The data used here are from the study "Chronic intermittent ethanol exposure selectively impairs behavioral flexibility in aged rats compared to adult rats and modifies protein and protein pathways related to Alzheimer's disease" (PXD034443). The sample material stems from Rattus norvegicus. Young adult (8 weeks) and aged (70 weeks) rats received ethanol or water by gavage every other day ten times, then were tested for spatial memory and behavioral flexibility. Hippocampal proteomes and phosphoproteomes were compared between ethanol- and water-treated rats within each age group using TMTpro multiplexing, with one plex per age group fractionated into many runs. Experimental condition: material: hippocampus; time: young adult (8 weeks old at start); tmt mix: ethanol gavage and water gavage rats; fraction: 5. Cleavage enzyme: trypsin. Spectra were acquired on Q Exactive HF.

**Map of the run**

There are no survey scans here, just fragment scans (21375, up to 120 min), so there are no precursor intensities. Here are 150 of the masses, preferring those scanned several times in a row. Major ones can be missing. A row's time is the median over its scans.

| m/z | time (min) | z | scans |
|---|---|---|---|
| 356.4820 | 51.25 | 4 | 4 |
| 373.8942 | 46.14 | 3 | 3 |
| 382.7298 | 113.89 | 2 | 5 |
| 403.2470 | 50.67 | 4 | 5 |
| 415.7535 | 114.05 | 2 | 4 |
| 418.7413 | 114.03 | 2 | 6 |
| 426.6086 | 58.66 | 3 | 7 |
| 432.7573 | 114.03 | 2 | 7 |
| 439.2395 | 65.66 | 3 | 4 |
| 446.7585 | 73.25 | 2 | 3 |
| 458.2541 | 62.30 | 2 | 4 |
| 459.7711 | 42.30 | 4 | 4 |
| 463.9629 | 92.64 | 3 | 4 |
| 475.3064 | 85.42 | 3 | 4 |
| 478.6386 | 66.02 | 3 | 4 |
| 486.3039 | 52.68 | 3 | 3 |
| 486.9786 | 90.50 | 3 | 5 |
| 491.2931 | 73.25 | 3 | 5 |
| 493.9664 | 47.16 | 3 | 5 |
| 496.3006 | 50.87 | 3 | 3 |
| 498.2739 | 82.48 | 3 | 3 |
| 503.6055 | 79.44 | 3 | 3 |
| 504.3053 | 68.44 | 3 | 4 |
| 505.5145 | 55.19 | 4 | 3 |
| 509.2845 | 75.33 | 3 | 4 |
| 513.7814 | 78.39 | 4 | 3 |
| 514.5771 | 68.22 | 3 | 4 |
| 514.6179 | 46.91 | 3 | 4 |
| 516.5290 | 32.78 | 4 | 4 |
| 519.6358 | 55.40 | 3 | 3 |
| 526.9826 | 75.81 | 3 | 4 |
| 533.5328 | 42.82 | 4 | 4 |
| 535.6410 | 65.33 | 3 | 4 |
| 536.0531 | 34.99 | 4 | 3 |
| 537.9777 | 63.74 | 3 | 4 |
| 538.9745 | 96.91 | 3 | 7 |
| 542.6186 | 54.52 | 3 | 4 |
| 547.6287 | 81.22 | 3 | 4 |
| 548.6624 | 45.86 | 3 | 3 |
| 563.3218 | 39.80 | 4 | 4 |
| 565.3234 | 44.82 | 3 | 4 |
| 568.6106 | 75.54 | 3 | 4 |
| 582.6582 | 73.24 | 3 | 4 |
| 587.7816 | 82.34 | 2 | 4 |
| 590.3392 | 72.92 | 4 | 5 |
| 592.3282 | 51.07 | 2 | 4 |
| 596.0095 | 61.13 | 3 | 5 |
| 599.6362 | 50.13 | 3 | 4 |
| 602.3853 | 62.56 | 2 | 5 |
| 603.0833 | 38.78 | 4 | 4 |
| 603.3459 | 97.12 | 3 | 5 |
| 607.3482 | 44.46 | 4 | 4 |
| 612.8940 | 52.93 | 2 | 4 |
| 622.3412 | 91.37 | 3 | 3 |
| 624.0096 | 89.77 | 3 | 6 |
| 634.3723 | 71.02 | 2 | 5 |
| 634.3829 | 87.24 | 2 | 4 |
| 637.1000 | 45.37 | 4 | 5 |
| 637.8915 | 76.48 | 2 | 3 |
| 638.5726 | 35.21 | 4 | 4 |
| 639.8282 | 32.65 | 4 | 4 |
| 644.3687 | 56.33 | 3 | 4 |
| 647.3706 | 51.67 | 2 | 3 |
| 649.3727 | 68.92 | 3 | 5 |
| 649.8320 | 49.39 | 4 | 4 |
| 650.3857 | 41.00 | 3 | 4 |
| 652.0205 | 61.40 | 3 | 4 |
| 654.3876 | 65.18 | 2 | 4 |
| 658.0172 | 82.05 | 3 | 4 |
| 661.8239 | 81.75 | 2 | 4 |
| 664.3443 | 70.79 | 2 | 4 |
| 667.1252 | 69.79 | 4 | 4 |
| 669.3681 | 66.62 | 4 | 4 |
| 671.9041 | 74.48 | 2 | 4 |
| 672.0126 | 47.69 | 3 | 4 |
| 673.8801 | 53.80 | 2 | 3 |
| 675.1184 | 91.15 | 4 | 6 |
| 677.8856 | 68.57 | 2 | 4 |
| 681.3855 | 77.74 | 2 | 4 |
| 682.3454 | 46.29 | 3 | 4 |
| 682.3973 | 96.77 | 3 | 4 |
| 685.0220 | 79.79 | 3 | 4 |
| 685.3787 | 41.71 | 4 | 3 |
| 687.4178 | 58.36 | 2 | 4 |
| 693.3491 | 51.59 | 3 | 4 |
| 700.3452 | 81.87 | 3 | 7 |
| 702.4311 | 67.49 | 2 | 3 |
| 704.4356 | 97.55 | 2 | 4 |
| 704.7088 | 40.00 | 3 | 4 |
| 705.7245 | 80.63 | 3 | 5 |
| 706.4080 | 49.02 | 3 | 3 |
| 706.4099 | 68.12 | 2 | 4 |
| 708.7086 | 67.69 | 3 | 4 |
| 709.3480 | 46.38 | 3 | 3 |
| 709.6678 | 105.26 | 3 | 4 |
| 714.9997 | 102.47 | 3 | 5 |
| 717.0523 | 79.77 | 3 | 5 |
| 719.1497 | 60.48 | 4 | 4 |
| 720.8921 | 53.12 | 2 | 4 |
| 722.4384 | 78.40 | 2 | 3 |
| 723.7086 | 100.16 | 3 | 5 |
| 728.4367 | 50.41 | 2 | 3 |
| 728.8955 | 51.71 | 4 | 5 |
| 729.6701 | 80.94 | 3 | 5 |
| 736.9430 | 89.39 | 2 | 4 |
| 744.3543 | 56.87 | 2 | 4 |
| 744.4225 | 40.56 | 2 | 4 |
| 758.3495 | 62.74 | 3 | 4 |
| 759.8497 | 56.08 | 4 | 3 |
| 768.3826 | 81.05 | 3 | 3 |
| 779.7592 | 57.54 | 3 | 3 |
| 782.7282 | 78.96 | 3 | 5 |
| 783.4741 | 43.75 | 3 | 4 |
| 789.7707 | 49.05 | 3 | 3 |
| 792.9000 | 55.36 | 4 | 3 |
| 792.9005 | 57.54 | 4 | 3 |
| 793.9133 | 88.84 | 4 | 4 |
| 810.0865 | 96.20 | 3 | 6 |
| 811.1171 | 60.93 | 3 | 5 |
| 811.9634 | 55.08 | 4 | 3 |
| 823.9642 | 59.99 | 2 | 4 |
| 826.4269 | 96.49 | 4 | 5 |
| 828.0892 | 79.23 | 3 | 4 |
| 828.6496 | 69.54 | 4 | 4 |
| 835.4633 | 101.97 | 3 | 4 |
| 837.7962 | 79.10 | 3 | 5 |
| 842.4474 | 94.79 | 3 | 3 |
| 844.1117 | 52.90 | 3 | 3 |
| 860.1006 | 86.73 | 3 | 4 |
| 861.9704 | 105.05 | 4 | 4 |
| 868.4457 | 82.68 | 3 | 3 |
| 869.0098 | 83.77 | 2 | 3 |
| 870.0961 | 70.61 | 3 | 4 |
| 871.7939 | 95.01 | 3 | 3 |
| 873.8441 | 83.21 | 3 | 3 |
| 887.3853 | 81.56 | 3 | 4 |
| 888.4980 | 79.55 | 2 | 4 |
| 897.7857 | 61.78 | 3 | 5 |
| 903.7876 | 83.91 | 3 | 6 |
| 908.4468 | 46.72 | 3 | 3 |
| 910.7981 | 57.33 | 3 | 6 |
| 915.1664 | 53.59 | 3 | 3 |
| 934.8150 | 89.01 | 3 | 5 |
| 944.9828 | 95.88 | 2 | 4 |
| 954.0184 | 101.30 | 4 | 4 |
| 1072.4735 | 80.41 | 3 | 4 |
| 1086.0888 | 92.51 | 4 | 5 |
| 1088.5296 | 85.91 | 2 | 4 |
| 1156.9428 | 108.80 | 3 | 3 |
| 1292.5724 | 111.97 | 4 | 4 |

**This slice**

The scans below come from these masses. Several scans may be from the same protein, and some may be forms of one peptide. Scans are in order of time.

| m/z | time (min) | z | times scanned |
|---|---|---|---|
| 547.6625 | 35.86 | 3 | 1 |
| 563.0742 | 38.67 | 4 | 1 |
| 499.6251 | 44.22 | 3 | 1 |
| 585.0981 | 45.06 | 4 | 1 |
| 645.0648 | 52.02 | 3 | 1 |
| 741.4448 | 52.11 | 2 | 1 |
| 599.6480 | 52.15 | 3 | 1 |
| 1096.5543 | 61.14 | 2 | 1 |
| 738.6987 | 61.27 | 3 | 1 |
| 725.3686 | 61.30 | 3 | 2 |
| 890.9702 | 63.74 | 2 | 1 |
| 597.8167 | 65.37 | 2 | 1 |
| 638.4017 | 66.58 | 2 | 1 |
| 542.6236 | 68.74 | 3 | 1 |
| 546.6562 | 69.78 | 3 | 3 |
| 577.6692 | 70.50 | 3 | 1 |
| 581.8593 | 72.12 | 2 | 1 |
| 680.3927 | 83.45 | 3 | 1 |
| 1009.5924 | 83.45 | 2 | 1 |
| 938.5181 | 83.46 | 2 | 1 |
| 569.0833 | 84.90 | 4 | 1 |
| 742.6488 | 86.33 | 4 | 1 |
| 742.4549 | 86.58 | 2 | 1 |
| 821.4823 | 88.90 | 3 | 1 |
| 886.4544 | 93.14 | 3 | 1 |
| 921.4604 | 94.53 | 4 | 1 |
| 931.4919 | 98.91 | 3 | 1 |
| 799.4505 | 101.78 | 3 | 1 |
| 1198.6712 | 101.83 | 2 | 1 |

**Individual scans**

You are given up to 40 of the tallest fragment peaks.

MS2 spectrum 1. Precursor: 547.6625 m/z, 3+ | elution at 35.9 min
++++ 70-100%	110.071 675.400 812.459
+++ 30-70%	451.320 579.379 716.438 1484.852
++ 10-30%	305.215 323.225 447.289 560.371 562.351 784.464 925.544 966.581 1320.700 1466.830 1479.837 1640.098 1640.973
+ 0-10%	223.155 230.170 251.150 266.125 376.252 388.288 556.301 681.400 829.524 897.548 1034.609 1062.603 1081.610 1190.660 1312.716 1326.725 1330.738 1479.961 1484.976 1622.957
Annotated peaks:
ion	m/z
y1	451.32
y2	579.38
y3	716.44
y4	829.52
y5	966.58
y6	1081.61
b1	376.25
b2	447.29
b3	560.37
b4	675.40
b5	812.46
b6	925.54
b7	1062.60
b8	1190.66
y2-17	562.35
a5	784.46
a6	897.55
a7	1034.61
prec	1640.97
int(HL-28)	223.16
int(HL)	251.15
int(HQ)	266.13
Imm-H	110.07
whole tag	305.22
Proposed peptide: (+304.21)-AAIDHLHQK(+304.21) - high
Source protein: Transmembrane and coiled-coil domain family 2 (Tmcc2, D3ZE26)

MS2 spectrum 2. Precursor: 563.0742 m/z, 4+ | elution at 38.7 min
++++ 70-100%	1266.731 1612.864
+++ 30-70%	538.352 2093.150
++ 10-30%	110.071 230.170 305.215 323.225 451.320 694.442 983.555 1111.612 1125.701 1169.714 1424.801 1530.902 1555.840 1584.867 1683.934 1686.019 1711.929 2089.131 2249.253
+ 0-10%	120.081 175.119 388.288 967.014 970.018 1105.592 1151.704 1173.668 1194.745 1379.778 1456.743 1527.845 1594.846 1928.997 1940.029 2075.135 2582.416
Annotated peaks:
ion	m/z
y1	451.32
y2	538.35
y4	694.44
y7	983.56
b4	1151.70
b5	1266.73
b7	1424.80
b8	1555.84
b9	1612.86
b10	1711.93
b9-18	1594.85
a8	1527.85
a9	1584.87
a10	1683.93
whole tag	305.22
Proposed peptide: (+304.21)-RK(+304.21)EEN(+0.98)GTMGVSK(+304.21) - high
Source protein: THO complex subunit 2 (Thoc2, A0A0G2K8V3)

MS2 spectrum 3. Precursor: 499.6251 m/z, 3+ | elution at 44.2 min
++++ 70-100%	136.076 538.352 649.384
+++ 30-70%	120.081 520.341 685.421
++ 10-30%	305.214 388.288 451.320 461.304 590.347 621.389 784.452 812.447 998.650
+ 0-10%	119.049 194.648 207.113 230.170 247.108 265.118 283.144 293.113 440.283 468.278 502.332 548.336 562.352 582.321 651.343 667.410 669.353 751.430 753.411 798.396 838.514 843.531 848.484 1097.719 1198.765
Annotated peaks:
ion	m/z
y1	451.32
y2	538.35
y3	685.42
y4	848.48
b2	520.34
b3	649.38
b4	812.45
y3-18	667.41
b2-18	502.33
a3	621.39
a4	784.45
int(EY-28)	265.12
int(EY)	293.11
int(K(+304.21)E)	562.35
Imm-F	120.08
Imm-Y	136.08
whole tag	305.21
Proposed peptide: SK(+304.21)EYFSK(+304.21) - high
Source protein: Peroxiredoxin-1 (Prdx1, Q63716) (or a close relative)

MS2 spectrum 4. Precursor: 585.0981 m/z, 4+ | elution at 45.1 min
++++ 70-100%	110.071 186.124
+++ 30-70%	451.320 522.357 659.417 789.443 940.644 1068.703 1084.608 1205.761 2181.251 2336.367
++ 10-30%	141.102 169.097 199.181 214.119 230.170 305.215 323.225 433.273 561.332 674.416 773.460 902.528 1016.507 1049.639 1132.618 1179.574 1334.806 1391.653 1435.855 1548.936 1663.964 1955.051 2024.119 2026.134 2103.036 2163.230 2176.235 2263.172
Annotated peaks:
ion	m/z
y1	451.32
y3	940.64
y4	1068.70
y5	1205.76
y6	1334.81
y7	1435.86
y8	1548.94
y9	1663.96
b1	433.27
b2	561.33
b3	674.42
b4	789.44
b5	902.53
b7	1132.62
Imm-H	110.07
whole tag	305.22
Proposed peptide: (+304.21)-QQLDLTEHQGK(+304.21)K(+304.21) - high
Source protein: Golgin A3 (Golga3, D3ZLD5)

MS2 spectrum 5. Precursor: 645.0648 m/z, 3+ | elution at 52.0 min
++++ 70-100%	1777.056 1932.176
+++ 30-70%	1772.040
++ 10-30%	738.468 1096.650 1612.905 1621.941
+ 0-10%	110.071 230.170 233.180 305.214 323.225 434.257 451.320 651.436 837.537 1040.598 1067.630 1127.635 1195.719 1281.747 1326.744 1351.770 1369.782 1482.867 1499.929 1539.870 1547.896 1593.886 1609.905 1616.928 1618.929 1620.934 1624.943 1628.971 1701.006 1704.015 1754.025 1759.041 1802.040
Annotated peaks:
ion	m/z
y1	451.32
y3	651.44
y4	738.47
y5	837.54
y7	1067.63
y8	1499.93
b1	434.26
b4	1096.65
b5	1195.72
b7	1369.78
b8	1482.87
b7-18	1351.77
whole tag	305.21
Proposed peptide: (+304.21)-EK(+304.21)TEVSSLK(+304.21) - high
Source protein: Golgin A3 (Golga3, D3ZLD5)

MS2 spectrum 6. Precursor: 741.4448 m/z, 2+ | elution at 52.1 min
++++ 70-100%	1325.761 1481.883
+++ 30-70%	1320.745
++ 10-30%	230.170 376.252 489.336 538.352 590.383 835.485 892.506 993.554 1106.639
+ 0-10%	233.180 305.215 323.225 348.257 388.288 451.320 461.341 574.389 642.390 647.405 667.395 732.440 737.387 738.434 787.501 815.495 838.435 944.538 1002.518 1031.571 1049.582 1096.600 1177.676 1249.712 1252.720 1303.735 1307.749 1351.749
Annotated peaks:
ion	m/z
y1	451.32
y2	538.35
y3	667.40
y4	738.43
y5	835.49
y6	892.51
y7	993.55
y8	1106.64
b1	376.25
b2	489.34
b3	590.38
b4	647.41
b6	815.50
b7	944.54
b8	1031.57
a1	348.26
a2	461.34
a6	787.50
prec-18^2	732.44
prec	1481.88
whole tag	305.22
Proposed peptide: (+304.21)-ALTGPAESK(+304.21) - high
Source protein: Guanine nucleotide-binding protein G(z) subunit alpha (Gnaz, P19627)

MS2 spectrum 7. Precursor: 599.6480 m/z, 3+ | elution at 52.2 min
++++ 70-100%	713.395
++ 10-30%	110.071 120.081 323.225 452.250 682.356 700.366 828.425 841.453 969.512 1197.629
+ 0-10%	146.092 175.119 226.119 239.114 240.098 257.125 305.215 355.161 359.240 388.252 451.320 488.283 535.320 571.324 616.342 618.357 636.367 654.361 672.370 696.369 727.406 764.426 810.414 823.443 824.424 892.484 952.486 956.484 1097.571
Annotated peaks:
ion	m/z
y1	175.12
y3	359.24
y4	488.28
y5	616.34
y6	713.40
y7	841.45
y8	969.51
y9	1097.57
b1	452.25
b3	700.37
b4	828.43
b5	956.48
y6-17	696.37
y7-18	823.44
y7-17	824.42
y8-17	952.49
b2-64	535.32
b3-64	636.37
b3-18	682.36
b4-64	764.43
b4-18	810.41
b5-64	892.48
a2	571.32
a3	672.37
int(QP)	226.12
int(QQ)	257.13
int(PQE)	355.16
Imm-F	120.08
whole tag	305.22
Proposed peptide: (+304.21)-M(+15.99)FTQQQPQELAR - high
Source protein: Potassium channel tetramerization domain containing 12 (Kctd12, A0A8I5Y7I2)

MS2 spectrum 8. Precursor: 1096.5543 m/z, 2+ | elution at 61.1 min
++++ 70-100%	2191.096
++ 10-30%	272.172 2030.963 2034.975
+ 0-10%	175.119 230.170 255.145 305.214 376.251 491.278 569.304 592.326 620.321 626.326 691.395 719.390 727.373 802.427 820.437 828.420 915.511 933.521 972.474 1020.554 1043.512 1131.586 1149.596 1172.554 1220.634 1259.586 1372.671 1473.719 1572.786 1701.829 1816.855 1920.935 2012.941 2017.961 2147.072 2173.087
Annotated peaks:
ion	m/z
y1	175.12
y2	272.17
y5	569.30
y6	626.33
y7	727.37
y8	828.42
y10	972.47
y11	1043.51
y12	1172.55
y13	1259.59
y14	1372.67
y15	1473.72
y16	1572.79
y17	1701.83
y18	1816.86
b1	376.25
b2	491.28
b3	620.32
b4	719.39
b5	820.44
b6	933.52
b7	1020.55
b8	1149.60
b9	1220.63
b17	1920.94
y2-17	255.15
b5-18	802.43
b6-18	915.51
b8-18	1131.59
a3	592.33
a4	691.40
whole tag	305.21
Proposed peptide: (+304.21)-ADEVTLSEAGSTTGPAEPR - high
Source protein: Paralemmin-1 (Palm, Q920Q0)

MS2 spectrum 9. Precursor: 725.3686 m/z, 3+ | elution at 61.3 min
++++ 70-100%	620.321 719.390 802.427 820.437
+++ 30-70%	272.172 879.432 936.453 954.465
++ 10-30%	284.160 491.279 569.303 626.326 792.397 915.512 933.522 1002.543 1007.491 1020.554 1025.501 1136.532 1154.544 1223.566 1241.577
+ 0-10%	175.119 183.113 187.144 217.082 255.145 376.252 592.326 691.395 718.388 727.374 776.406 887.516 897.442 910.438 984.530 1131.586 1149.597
Relative to scan 8, the neutral mass is about 18.01 Da lighter. Shared peaks include scan 8's b6, b7, b8, y1, y2, y5, y6 and y7. Moved by the same mass: that scan's y10 to 954.47, y11 to 1025.50, y12 to 1154.54, y13 to 1241.58.
Annotated peaks:
ion	m/z
y1	175.12
y2	272.17
y5	569.30
y6	626.33
y7	727.37
y9	897.44
y10	954.47
y11	1025.50
y12	1154.54
y13	1241.58
b1	376.25
b2	491.28
b3	620.32
b4	719.39
b5	820.44
b6	933.52
b7	1020.55
b8	1149.60
y2-17	255.15
y8-18	792.40
y9-18	879.43
y10-18	936.45
y11-18	1007.49
y12-18	1136.53
y13-18	1223.57
b5-18	802.43
b6-18	915.51
b7-18	1002.54
b8-18	1131.59
a3	592.33
a4	691.40
int(SE)	217.08
Proposed peptide: (+304.21)-ADEVTLSEAGST(-18.01)TGPAEPR - medium / (+304.21)-ADEVTLSEAGS(-18.01)TTGPAEPR - very low
Source protein: Paralemmin-1 (Palm, Q920Q0)

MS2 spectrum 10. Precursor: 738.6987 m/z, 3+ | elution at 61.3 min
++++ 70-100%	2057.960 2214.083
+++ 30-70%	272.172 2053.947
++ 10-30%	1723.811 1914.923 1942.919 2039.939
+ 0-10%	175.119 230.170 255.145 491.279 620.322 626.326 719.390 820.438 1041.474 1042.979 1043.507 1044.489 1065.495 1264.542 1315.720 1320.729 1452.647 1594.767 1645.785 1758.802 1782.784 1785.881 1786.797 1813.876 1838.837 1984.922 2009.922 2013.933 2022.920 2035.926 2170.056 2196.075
Against scan 8, the neutral mass is about 21.98 Da heavier. Recurring here: that scan's b2, b3, b4, b5, y1, y2, y6 and y11. Shifted by that mass: that scan's b17 to 1942.92, y16 to 1594.77, y17 to 1723.81, y18 to 1838.84.
Annotated peaks:
ion	m/z
y1	175.12
y2	272.17
y6	626.33
y11	1043.51
y16	1594.77
y17	1723.81
y18	1838.84
b2	491.28
b3	620.32
b4	719.39
b5	820.44
b14	1645.79
b16	1813.88
b17	1942.92
y2-17	255.15
y13-17	1264.54
a16	1785.88
a17	1914.92
prec	2214.08
Proposed peptide: (+304.21)-ADEVTLSEAGSTTGPAEPR with a sodium ion in place of a proton (+21.982 Da); the site is not settled - fairly high
Source protein: Paralemmin-1 (Palm, Q920Q0)

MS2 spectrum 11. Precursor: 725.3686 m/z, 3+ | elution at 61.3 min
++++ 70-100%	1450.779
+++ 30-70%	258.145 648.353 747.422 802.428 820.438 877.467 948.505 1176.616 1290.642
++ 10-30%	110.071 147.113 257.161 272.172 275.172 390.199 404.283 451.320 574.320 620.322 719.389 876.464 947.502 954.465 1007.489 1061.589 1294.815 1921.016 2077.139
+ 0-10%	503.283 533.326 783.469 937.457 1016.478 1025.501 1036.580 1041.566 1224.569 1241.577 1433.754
Annotated peaks:
ion	m/z
y2	272.17
y10	954.47
y11	1025.50
y13	1241.58
b3	620.32
b4	719.39
b5	820.44
y11-18	1007.49
b5-18	802.43
Proposed peptide: (+304.21)-ADEVTLSEAGST(-18.01)TGPAEPR - very low / (+304.21)-ADEVTLSEAGSTT(-18.01)GPAEPR - very low / (+304.21)-ADEVTLSEAGS(-18.01)TTGPAEPR - very low / (+304.21)-ADEVTLSEAGSTTGPAE(-18.01)PR - very low
Source protein: Paralemmin-1 (Palm, Q920Q0), if the peptide is right

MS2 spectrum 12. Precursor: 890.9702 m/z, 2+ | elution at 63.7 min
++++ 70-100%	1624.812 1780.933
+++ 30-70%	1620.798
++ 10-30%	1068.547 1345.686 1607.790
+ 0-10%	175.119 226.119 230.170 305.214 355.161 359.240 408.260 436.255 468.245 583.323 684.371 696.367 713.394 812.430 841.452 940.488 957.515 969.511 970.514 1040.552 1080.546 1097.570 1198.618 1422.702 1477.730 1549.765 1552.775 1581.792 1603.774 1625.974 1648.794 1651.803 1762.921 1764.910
Against scan 7, this peptide measures about 16.00 Da lighter. The peaks in common include scan 7's y1, y3, y6, y7, y8 and y9. Shifted by that mass: scan 7's b1 to 436.26, b3 to 684.37, b4 to 812.43, b5 to 940.49.
Annotated peaks:
ion	m/z
y1	175.12
y3	359.24
y6	713.39
y7	841.45
y8	969.51
y9	1097.57
y10	1198.62
y11	1345.69
b1	436.26
b2	583.32
b3	684.37
b4	812.43
b5	940.49
b6	1068.55
b9	1422.70
y6-17	696.37
y9-17	1080.55
a1	408.26
a6	1040.55
prec	1780.93
int(PQE)	355.16
int(PQEL)	468.25
whole tag	305.21
y8 isotope	970.51
Proposed peptide: (+304.21)-MFTQQQPQELAR - high
Source protein: Potassium channel tetramerization domain containing 12 (Kctd12, A0A8I5Y7I2)

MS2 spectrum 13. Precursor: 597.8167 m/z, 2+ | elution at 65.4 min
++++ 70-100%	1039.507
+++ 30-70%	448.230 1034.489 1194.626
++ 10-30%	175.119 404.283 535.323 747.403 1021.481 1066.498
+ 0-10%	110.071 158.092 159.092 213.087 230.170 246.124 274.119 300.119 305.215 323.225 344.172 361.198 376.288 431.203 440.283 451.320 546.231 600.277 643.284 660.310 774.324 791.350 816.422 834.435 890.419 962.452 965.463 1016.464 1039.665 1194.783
Annotated peaks:
ion	m/z
y1	175.12
y2	361.20
y3	448.23
y5	660.31
y6	791.35
b1	404.28
b2	535.32
b4	747.40
b5	834.44
y1-17	158.09
y2-17	344.17
y3-17	431.20
y4-17	546.23
y5-17	643.28
y6-17	774.32
b5-18	816.42
a1	376.29
prec	1194.63
int(PDS)	300.12
Imm-W	159.09
whole tag	305.22
Proposed peptide: (+304.21)-VMPDSWR - high
Source protein: Phosphatidylserine lipase ABHD16A (Abhd16a, Q6MG55)

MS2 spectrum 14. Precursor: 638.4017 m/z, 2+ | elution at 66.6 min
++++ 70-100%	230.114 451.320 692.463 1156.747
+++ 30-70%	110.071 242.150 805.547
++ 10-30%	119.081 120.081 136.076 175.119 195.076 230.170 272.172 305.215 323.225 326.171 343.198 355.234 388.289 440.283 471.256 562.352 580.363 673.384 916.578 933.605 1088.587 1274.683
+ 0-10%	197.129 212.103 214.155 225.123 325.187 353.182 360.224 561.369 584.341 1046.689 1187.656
Annotated peaks:
ion	m/z
y1	451.32
y3	692.46
y4	805.55
y5	933.61
y6	1046.69
b2	230.11
b3	343.20
b4	471.26
b5	584.34
y2-18	561.37
y2-17	562.35
y5-17	916.58
b2-18	212.10
b3-18	325.19
b3-17	326.17
int(QL-28)	214.16
int(QL)	242.15
int(LQL)	355.23
whole tag	305.22
Proposed peptide: TQLQLLQK(+304.21) - high
Source protein: Golgin A3 (Golga3, D3ZLD5)

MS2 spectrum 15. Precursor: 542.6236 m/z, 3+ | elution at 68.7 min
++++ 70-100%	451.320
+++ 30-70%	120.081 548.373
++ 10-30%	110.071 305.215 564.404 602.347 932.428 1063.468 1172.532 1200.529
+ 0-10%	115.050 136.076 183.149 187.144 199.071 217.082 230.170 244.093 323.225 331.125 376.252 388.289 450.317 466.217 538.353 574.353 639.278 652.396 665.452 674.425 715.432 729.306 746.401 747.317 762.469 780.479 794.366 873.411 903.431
Annotated peaks:
ion	m/z
y1	451.32
y2	564.40
y3	665.45
y4	780.48
b2	244.09
b3	331.13
b7	747.32
y4-18	762.47
b7-18	729.31
whole tag	305.22
Proposed peptide: QDSLSSEVDTLK(+304.21) - high
Source protein: Golgin A3 (Golga3, D3ZLD5)

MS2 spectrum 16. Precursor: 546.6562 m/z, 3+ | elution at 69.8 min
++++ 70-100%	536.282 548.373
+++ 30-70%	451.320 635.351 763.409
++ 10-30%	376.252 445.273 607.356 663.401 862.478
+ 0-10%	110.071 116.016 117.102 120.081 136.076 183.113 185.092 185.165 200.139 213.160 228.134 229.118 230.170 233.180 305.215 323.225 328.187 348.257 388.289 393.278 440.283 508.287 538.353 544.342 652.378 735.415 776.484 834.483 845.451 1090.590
Annotated peaks:
ion	m/z
y1	451.32
y2	548.37
y3	663.40
y4	776.48
b1	376.25
b2	536.28
b3	635.35
b4	763.41
b5	862.48
b7	1090.59
b5-17	845.45
a1	348.26
a2	508.29
a3	607.36
a4	735.42
a5	834.48
int(VL-28)	185.17
int(VQ-28)	200.14
int(VL)	213.16
int(VQ)	228.13
int(LD)	229.12
int(VLD)	328.19
whole tag	305.22
Proposed peptide: (+304.21)-AC(+57.02)VQVLDPK(+304.21) - high
Source protein: Chitinase domain-containing protein 1 (Chid1, A0JPQ9)

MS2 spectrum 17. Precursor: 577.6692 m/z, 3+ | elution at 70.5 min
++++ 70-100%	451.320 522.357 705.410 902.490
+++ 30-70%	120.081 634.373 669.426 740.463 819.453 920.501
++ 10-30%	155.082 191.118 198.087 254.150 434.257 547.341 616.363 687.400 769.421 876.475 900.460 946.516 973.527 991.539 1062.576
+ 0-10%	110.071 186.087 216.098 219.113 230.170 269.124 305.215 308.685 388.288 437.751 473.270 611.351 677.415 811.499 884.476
Annotated peaks:
ion	m/z
y1	451.32
y2	522.36
y3	669.43
y4	740.46
y5	811.50
b1	434.26
b2	547.34
b3	634.37
b4	705.41
b5	819.45
b6	920.50
b7	991.54
b8	1062.58
b3-18	616.36
b4-18	687.40
b6-18	902.49
b7-18	973.53
a4	677.42
int(AN)	186.09
int(AF-28)	191.12
int(NT-18)	198.09
int(NT)	216.10
int(AF)	219.11
Imm-F	120.08
whole tag	305.22
Proposed peptide: (+304.21)-ELSANTAAFAK(+304.21) - high
Source protein: Sorting nexin-2 (Snx2, F7ENB2)

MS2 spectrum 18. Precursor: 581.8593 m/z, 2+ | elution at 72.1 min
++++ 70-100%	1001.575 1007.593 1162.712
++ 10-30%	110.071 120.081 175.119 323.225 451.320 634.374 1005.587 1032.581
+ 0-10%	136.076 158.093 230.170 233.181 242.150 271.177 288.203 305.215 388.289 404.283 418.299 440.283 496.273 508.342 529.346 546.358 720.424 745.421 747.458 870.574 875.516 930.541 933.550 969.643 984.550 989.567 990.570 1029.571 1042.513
Annotated peaks:
ion	m/z
y1	175.12
y2	288.20
y4	529.35
y6	745.42
b1	418.30
b3	634.37
b4	747.46
b5	875.52
y1-17	158.09
y2-17	271.18
prec	1162.71
whole tag	305.22
Proposed peptide: (+304.21)-LSELQLR - fairly high
Source protein: Transmembrane emp24 domain-containing protein 9 (Tmed9, Q5I0E7)

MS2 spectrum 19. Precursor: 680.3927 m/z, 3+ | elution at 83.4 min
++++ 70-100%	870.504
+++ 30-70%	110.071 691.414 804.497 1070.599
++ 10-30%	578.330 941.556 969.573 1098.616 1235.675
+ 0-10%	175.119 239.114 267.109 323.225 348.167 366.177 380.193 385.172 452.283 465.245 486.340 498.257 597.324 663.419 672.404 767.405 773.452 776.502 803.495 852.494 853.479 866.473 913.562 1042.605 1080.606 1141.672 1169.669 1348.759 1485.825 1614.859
Annotated peaks:
ion	m/z
y1	175.12
y4	486.34
y6	672.40
y7	773.45
y8	870.50
y9	969.57
y10	1098.62
y11	1235.68
y12	1348.76
b1	465.25
b2	578.33
b3	691.41
b4	804.50
b5	941.56
b6	1070.60
b7	1169.67
y8-18	852.49
y8-17	853.48
y10-18	1080.61
a3	663.42
a4	776.50
a5	913.56
a6	1042.61
a7	1141.67
int(HE-28)	239.11
int(HE)	267.11
int(HEV-18)	348.17
int(HEV)	366.18
int(LHE)	380.19
int(PTGE)	385.17
int(PTGEI)	498.26
int(PTGEIV)	597.32
Imm-H	110.07
Proposed peptide: (+304.21)-C(+57.02)LLLHEVPTGEIVVR - high
Source protein: Intersectin-1 (Itsn1, Q9WVE9)

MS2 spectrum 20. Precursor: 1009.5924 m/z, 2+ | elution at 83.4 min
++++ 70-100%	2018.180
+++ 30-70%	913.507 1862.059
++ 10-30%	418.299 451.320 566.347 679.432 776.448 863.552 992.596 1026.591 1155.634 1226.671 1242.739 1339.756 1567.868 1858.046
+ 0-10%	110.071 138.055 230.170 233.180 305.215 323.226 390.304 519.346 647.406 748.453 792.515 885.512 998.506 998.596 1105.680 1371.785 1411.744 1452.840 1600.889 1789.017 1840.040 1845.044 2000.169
Annotated peaks:
ion	m/z
y1	451.32
y2	566.35
y3	679.43
y4	792.52
y5	863.55
y6	992.60
y7	1105.68
y8	1242.74
y9	1371.79
y11	1600.89
b1	418.30
b2	519.35
b3	647.41
b4	776.45
b5	913.51
b6	1026.59
b7	1155.63
b8	1226.67
b9	1339.76
b10	1452.84
b11	1567.87
a1	390.30
a4	748.45
a5	885.51
a6	998.60
prec	2018.18
Imm-H	110.07
whole tag	305.22
Proposed peptide: (+304.21)-LTQEHIEALLDK(+304.21) - high
Source protein: non-specific serine/threonine protein kinase (Braf, A0A8I6AFV6)

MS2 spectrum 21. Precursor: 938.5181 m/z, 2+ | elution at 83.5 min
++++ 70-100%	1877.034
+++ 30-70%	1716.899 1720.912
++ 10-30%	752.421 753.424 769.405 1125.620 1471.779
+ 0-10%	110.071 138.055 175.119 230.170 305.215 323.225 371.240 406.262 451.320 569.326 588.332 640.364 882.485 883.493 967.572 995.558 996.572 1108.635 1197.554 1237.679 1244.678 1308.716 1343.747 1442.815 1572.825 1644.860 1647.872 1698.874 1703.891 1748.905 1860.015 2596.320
Annotated peaks:
ion	m/z
y1	175.12
y3	371.24
y6	752.42
b1	406.26
b2	569.33
b3	640.36
b4	769.41
b5	882.49
Imm-H	110.07
whole tag	305.22
Proposed peptide: (+304.21)-TYAEILEPFHPVR - fairly high
Source protein: NADH dehydrogenase [ubiquinone] 1 subunit C2 (Ndufc2, A6I691)

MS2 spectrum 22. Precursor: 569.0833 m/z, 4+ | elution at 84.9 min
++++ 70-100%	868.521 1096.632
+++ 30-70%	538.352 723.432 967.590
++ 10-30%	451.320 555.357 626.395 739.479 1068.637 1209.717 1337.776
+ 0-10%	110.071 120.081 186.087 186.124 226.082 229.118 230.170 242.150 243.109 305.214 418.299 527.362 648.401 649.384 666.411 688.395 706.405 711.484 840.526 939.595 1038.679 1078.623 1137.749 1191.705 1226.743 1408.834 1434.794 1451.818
Annotated peaks:
ion	m/z
y1	451.32
y2	538.35
y3	666.41
y4	723.43
b1	418.30
b2	555.36
b3	626.40
b4	739.48
b5	868.52
b6	967.59
b7	1096.63
b8	1209.72
b9	1337.78
b10	1451.82
y3-18	648.40
y3-17	649.38
y4-17	706.41
b7-18	1078.62
b8-18	1191.71
b10-17	1434.79
a2	527.36
a4	711.48
a5	840.53
a6	939.60
a7	1068.64
int(GQ)	186.09
int(EV)	229.12
int(LQ)	242.15
int(QN)	243.11
Imm-H	110.07
whole tag	305.21
Proposed peptide: (+304.21)-IHALEVELQNVGQSK(+304.21) - high
Source protein: Golgin A3 (Golga3, D3ZLD5)

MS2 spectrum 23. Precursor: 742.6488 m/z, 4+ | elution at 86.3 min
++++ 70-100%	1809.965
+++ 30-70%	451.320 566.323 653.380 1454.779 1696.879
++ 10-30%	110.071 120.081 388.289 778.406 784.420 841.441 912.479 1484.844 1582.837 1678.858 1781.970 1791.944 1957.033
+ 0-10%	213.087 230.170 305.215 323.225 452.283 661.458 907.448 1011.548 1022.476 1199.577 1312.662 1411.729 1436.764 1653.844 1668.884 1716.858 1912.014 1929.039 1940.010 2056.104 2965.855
Annotated peaks:
ion	m/z
y1	451.32
y3	653.38
y4	784.42
y5	841.44
y6	912.48
y7	1011.55
b1	452.28
b2	566.32
b4	778.41
b5	907.45
b6	1022.48
b7	1454.78
b8	1582.84
b9	1696.88
b10	1809.97
b11	1957.03
b12	2056.10
b7-18	1436.76
b9-18	1678.86
b10-18	1791.94
b11-17	1940.01
a9	1668.88
a10	1781.97
a11	1929.04
int(PD)	213.09
Imm-F	120.08
whole tag	305.22
Proposed peptide: (+304.21)-FNPDEDK(+304.21)QNLFVAGMSDK(+304.21) - high
Source protein: Pre-mRNA-processing factor 17 (Cdc40, B2RYC1)

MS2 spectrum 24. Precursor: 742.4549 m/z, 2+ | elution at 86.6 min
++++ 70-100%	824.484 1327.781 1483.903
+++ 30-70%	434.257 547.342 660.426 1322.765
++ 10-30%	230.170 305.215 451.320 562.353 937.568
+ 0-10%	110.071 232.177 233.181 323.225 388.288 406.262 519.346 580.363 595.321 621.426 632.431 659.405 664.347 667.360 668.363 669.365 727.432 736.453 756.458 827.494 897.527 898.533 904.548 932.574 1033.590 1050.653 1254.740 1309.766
Annotated peaks:
ion	m/z
y1	451.32
y2	580.36
y3	727.43
y4	824.48
y5	937.57
y6	1050.65
b1	434.26
b2	547.34
b3	660.43
b5	904.55
b6	1033.59
y2-18	562.35
a1	406.26
a2	519.35
a3	632.43
prec	1483.90
whole tag	305.22
Proposed peptide: (+304.21)-EILPFEK(+304.21) - high
Source protein: SAFB-like transcription modulator (Sltm, A0A0G2K904)

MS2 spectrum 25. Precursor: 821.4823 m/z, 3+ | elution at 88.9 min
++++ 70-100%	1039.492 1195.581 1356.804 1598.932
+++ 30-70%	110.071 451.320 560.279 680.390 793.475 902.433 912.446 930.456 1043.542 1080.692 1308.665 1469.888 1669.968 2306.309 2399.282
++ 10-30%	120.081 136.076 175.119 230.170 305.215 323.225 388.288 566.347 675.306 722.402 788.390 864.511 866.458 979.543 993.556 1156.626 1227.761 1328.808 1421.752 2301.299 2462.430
Annotated peaks:
ion	m/z
y1	451.32
y2	566.35
y3	680.39
y4	793.48
y5	864.51
y6	993.56
b4	1080.69
b5	1227.76
b6	1356.80
b7	1469.89
b8	1598.93
b9	1669.97
a6	1328.81
prec	2462.43
Imm-F	120.08
whole tag	305.22
Proposed peptide: (+304.21)-K(+304.21)TLEFELEALNDK(+304.21) - high
Source protein: Intersectin-1 (Itsn1, Q9WVE9)
Looks chimeric with: (+304.21)-IM(+15.99)DYSLLLGVHNIDQQER/3 at m/z 822.10, with y1 175.12, y4 560.28, y5 675.31, y6 788.39, y7 902.43, b5 930.46, y8 1039.49, b6 1043.54, b7 1156.63, y10 1195.58, y11 1308.67, y12 1421.75

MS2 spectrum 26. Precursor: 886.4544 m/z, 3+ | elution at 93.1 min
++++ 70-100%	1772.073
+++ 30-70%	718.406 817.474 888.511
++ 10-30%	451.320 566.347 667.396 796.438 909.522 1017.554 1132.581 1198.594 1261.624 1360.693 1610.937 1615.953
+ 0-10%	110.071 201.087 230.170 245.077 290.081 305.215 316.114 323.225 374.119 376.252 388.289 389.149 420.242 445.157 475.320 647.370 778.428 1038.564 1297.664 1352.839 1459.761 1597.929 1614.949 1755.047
Annotated peaks:
ion	m/z
y1	451.32
y2	566.35
y3	667.40
y4	796.44
y5	909.52
y6	1038.56
y7	1198.59
y8	1297.66
b1	376.25
b2	475.32
b4	647.37
b5	718.41
b6	817.47
b7	888.51
b8	1017.55
b9	1132.58
b10	1261.62
b11	1360.69
b12	1459.76
y4-18	778.43
int(AE)	201.09
int(ED)	245.08
int(C(+57.02)E)	290.08
int(AED)	316.11
int(EDE)	374.12
int(VC(+57.02)E)	389.15
int(AEDE)	445.16
whole tag	305.22
Proposed peptide: (+304.21)-AVGDAVAEDEVVC(+57.02)EIETDK(+304.21) - high
Source protein: Dihydrolipoyllysine-residue succinyltransferase component of 2-oxoglutarate dehydrogenase complex, mitochondrial (Dlst, Q01205)

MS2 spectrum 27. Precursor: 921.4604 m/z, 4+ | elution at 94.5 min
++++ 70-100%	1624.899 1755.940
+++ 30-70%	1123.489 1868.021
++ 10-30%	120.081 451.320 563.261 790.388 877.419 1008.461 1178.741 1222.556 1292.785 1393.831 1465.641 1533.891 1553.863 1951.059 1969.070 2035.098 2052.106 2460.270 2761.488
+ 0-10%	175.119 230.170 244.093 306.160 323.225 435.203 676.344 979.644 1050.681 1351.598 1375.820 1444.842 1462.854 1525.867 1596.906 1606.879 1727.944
Annotated peaks:
ion	m/z
y1	175.12
y2	306.16
y3	435.20
y4	563.26
y5	676.34
y6	790.39
y7	877.42
y8	1008.46
y9	1123.49
y10	1222.56
y11	1351.60
y12	1465.64
b3	979.64
b4	1050.68
b5	1178.74
b6	1292.79
b7	1393.83
b8	1553.86
b9	1624.90
b10	1755.94
b7-18	1375.82
b9-18	1606.88
a8	1525.87
a9	1596.91
a10	1727.94
int(NE)	244.09
Imm-F	120.08
Proposed peptide: (+304.21)-LK(+304.21)EAQNTC(+57.02)AMLTTFNEVDMSNIQEMR - high
Source protein: Dihydrolipoyllysine-residue succinyltransferase component of 2-oxoglutarate dehydrogenase complex, mitochondrial (Dlst, Q01205)

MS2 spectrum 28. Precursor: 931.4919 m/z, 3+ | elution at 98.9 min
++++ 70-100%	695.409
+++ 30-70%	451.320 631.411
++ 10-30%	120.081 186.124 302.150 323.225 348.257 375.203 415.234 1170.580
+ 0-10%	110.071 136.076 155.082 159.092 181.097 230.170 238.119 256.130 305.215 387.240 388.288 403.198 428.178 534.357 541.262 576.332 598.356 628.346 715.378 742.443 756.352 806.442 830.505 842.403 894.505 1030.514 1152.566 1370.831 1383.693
Annotated peaks:
ion	m/z
y1	451.32
y2	598.36
y3	695.41
y5	894.51
b6	628.35
b13	1383.69
y2-64	534.36
y3-64	631.41
y4-17	806.44
y5-64	830.51
a2	186.12
int(PG)	155.08
int(PTG-18)	238.12
int(PTG)	256.13
int(PGF)	302.15
int(PTGF)	403.20
int(PGFL)	415.23
int(PTND)	428.18
int(PTNDL)	541.26
Imm-F	120.08
whole tag	305.22
Proposed peptide: NVPGFLPTNDLSQPTGFLAQPM(+15.99)K(+304.21) - fairly high
Source protein: CCR4-NOT transcription complex, subunit 1 (Cnot1, G3V7M0)

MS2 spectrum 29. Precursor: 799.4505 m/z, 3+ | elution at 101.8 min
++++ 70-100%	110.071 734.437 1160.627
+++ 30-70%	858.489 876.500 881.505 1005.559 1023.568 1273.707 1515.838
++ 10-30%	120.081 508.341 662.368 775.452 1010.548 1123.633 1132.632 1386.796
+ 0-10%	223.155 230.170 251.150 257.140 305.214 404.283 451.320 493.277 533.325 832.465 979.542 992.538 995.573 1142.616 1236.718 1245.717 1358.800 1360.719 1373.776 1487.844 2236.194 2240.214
Annotated peaks:
ion	m/z
y1	451.32
y2	508.34
y4	734.44
y5	881.51
y6	1010.55
y7	1123.63
y8	1236.72
y9	1373.78
b1	404.28
b2	533.33
b3	662.37
b4	775.45
b5	876.50
b6	1023.57
b7	1160.63
b8	1273.71
b9	1386.80
b10	1515.84
y6-18	992.54
b5-18	858.49
b6-18	1005.56
b7-18	1142.62
a6	995.57
a7	1132.63
a8	1245.72
a9	1358.80
a10	1487.84
int(HL-28)	223.16
int(HL)	251.15
int(HLLE)	493.28
Imm-H	110.07
Imm-F	120.08
whole tag	305.21
Proposed peptide: (+304.21)-VEELTFHLLEFPEGK(+304.21) - high
Source protein: Calcium-independent phospholipase A2-gamma (Pnpla8, D3ZRC4)

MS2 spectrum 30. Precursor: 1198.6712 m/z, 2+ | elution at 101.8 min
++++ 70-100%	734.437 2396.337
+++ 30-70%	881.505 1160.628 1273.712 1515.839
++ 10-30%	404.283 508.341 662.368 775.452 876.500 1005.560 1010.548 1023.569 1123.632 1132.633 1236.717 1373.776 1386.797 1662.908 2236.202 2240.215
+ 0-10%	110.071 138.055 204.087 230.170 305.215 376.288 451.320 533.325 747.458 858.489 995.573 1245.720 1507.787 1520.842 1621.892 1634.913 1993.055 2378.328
Same neutral mass as scan 29, in a different charge state and at about the same time. Shared peaks include that scan's y1, y2, y4, y5, y6, y7, y8 and y9.
Annotated peaks:
ion	m/z
y1	451.32
y2	508.34
y4	734.44
y5	881.51
y6	1010.55
y7	1123.63
y8	1236.72
y9	1373.78
y10	1520.84
y11	1621.89
y14	1993.06
b1	404.28
b2	533.33
b3	662.37
b4	775.45
b5	876.50
b6	1023.57
b7	1160.63
b8	1273.71
b9	1386.80
b10	1515.84
b11	1662.91
b5-18	858.49
b6-18	1005.56
a1	376.29
a4	747.46
a6	995.57
a7	1132.63
a8	1245.72
a11	1634.91
prec	2396.34
Imm-H	110.07
whole tag	305.22
Proposed peptide: (+304.21)-VEELTFHLLEFPEGK(+304.21) - high
Source protein: Calcium-independent phospholipase A2-gamma (Pnpla8, D3ZRC4)

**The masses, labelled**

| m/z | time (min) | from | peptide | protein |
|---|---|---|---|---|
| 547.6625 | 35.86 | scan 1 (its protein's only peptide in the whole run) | (+304.21)-AAIDHLHQK(+304.21) | Tmcc2 (rests on one peptide) |
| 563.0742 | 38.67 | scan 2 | (+304.21)-RK(+304.21)EEN(+0.98)GTMGVSK(+304.21) | Thoc2 |
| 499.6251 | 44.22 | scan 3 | SK(+304.21)EYFSK(+304.21) | Prdx1 (or a close relative) |
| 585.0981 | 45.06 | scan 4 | (+304.21)-QQLDLTEHQGK(+304.21)K(+304.21) | Golga3 |
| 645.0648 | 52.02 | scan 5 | (+304.21)-EK(+304.21)TEVSSLK(+304.21) | Golga3 |
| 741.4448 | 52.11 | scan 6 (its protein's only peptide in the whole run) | (+304.21)-ALTGPAESK(+304.21) | Gnaz (rests on one peptide) |
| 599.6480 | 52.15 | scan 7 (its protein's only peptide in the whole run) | (+304.21)-M(+15.99)FTQQQPQELAR | Kctd12 (rests on one peptide) |
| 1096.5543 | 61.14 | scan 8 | (+304.21)-ADEVTLSEAGSTTGPAEPR | Palm |
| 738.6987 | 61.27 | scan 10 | (+304.21)-ADEVTLSEAGSTTGPAEPR plus a sodium ion in place of a proton (+21.982 Da), site not determined | Palm |
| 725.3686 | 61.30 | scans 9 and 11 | (+304.21)-ADEVTLSEAGST(-18.01)TGPAEPR (site uncertain) | Palm |
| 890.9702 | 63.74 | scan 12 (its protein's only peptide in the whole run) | (+304.21)-MFTQQQPQELAR | Kctd12 (rests on one peptide) |
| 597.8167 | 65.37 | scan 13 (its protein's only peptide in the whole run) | (+304.21)-VMPDSWR | Abhd16a (rests on one peptide) |
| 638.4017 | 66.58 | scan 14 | TQLQLLQK(+304.21) | Golga3 |
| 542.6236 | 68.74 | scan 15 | QDSLSSEVDTLK(+304.21) | Golga3 |
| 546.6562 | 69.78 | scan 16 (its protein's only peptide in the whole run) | (+304.21)-AC(+57.02)VQVLDPK(+304.21) | Chid1 (rests on one peptide) |
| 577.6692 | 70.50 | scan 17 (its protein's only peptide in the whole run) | (+304.21)-ELSANTAAFAK(+304.21) | Snx2 (rests on one peptide) |
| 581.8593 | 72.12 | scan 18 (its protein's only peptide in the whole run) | (+304.21)-LSELQLR | Tmed9 (rests on one peptide) |
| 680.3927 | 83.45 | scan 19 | (+304.21)-C(+57.02)LLLHEVPTGEIVVR | Itsn1 |
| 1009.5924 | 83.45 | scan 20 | (+304.21)-LTQEHIEALLDK(+304.21) | Braf |
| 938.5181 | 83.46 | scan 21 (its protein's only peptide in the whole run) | (+304.21)-TYAEILEPFHPVR | Ndufc2 (rests on one peptide) |
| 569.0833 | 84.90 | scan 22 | (+304.21)-IHALEVELQNVGQSK(+304.21) | Golga3 |
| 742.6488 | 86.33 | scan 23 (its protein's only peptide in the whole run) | (+304.21)-FNPDEDK(+304.21)QNLFVAGMSDK(+304.21) | Cdc40 (rests on one peptide) |
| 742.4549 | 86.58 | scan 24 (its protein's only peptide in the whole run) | (+304.21)-EILPFEK(+304.21) | Sltm (rests on one peptide) |
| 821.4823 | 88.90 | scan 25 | (+304.21)-K(+304.21)TLEFELEALNDK(+304.21) | Itsn1 |
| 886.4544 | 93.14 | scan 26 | (+304.21)-AVGDAVAEDEVVC(+57.02)EIETDK(+304.21) | Dlst |
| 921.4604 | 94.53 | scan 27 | (+304.21)-LK(+304.21)EAQNTC(+57.02)AMLTTFNEVDMSNIQEMR | Dlst |
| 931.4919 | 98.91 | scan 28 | NVPGFLPTNDLSQPTGFLAQPM(+15.99)K(+304.21) | Cnot1 |
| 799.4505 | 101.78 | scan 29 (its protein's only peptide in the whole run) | (+304.21)-VEELTFHLLEFPEGK(+304.21) | Pnpla8 (rests on one peptide) |
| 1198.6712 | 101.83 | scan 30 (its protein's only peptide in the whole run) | (+304.21)-VEELTFHLLEFPEGK(+304.21) | Pnpla8 (rests on one peptide) |

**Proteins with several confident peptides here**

- Scans 4, 5, 14, 15 and 22: 5 peptides of Golgin A3 (Golga3, D3ZLD5). These scans cover residues 459-470, 1040-1054, 1180-1188, 1259-1266 and 1301-1312 of its 1487 residues.
- Scans 19 and 25: 2 peptides of Intersectin-1 (Itsn1, Q9WVE9). These scans cover residues 475-487 and 1690-1704 of its 1713 residues.
- Scans 26 and 27: 2 peptides of Dihydrolipoyllysine-residue succinyltransferase component of 2-oxoglutarate dehydrogenase complex, mitochondrial (Dlst, Q01205). These scans cover residues 93-111 and 239-264 of its 454 residues.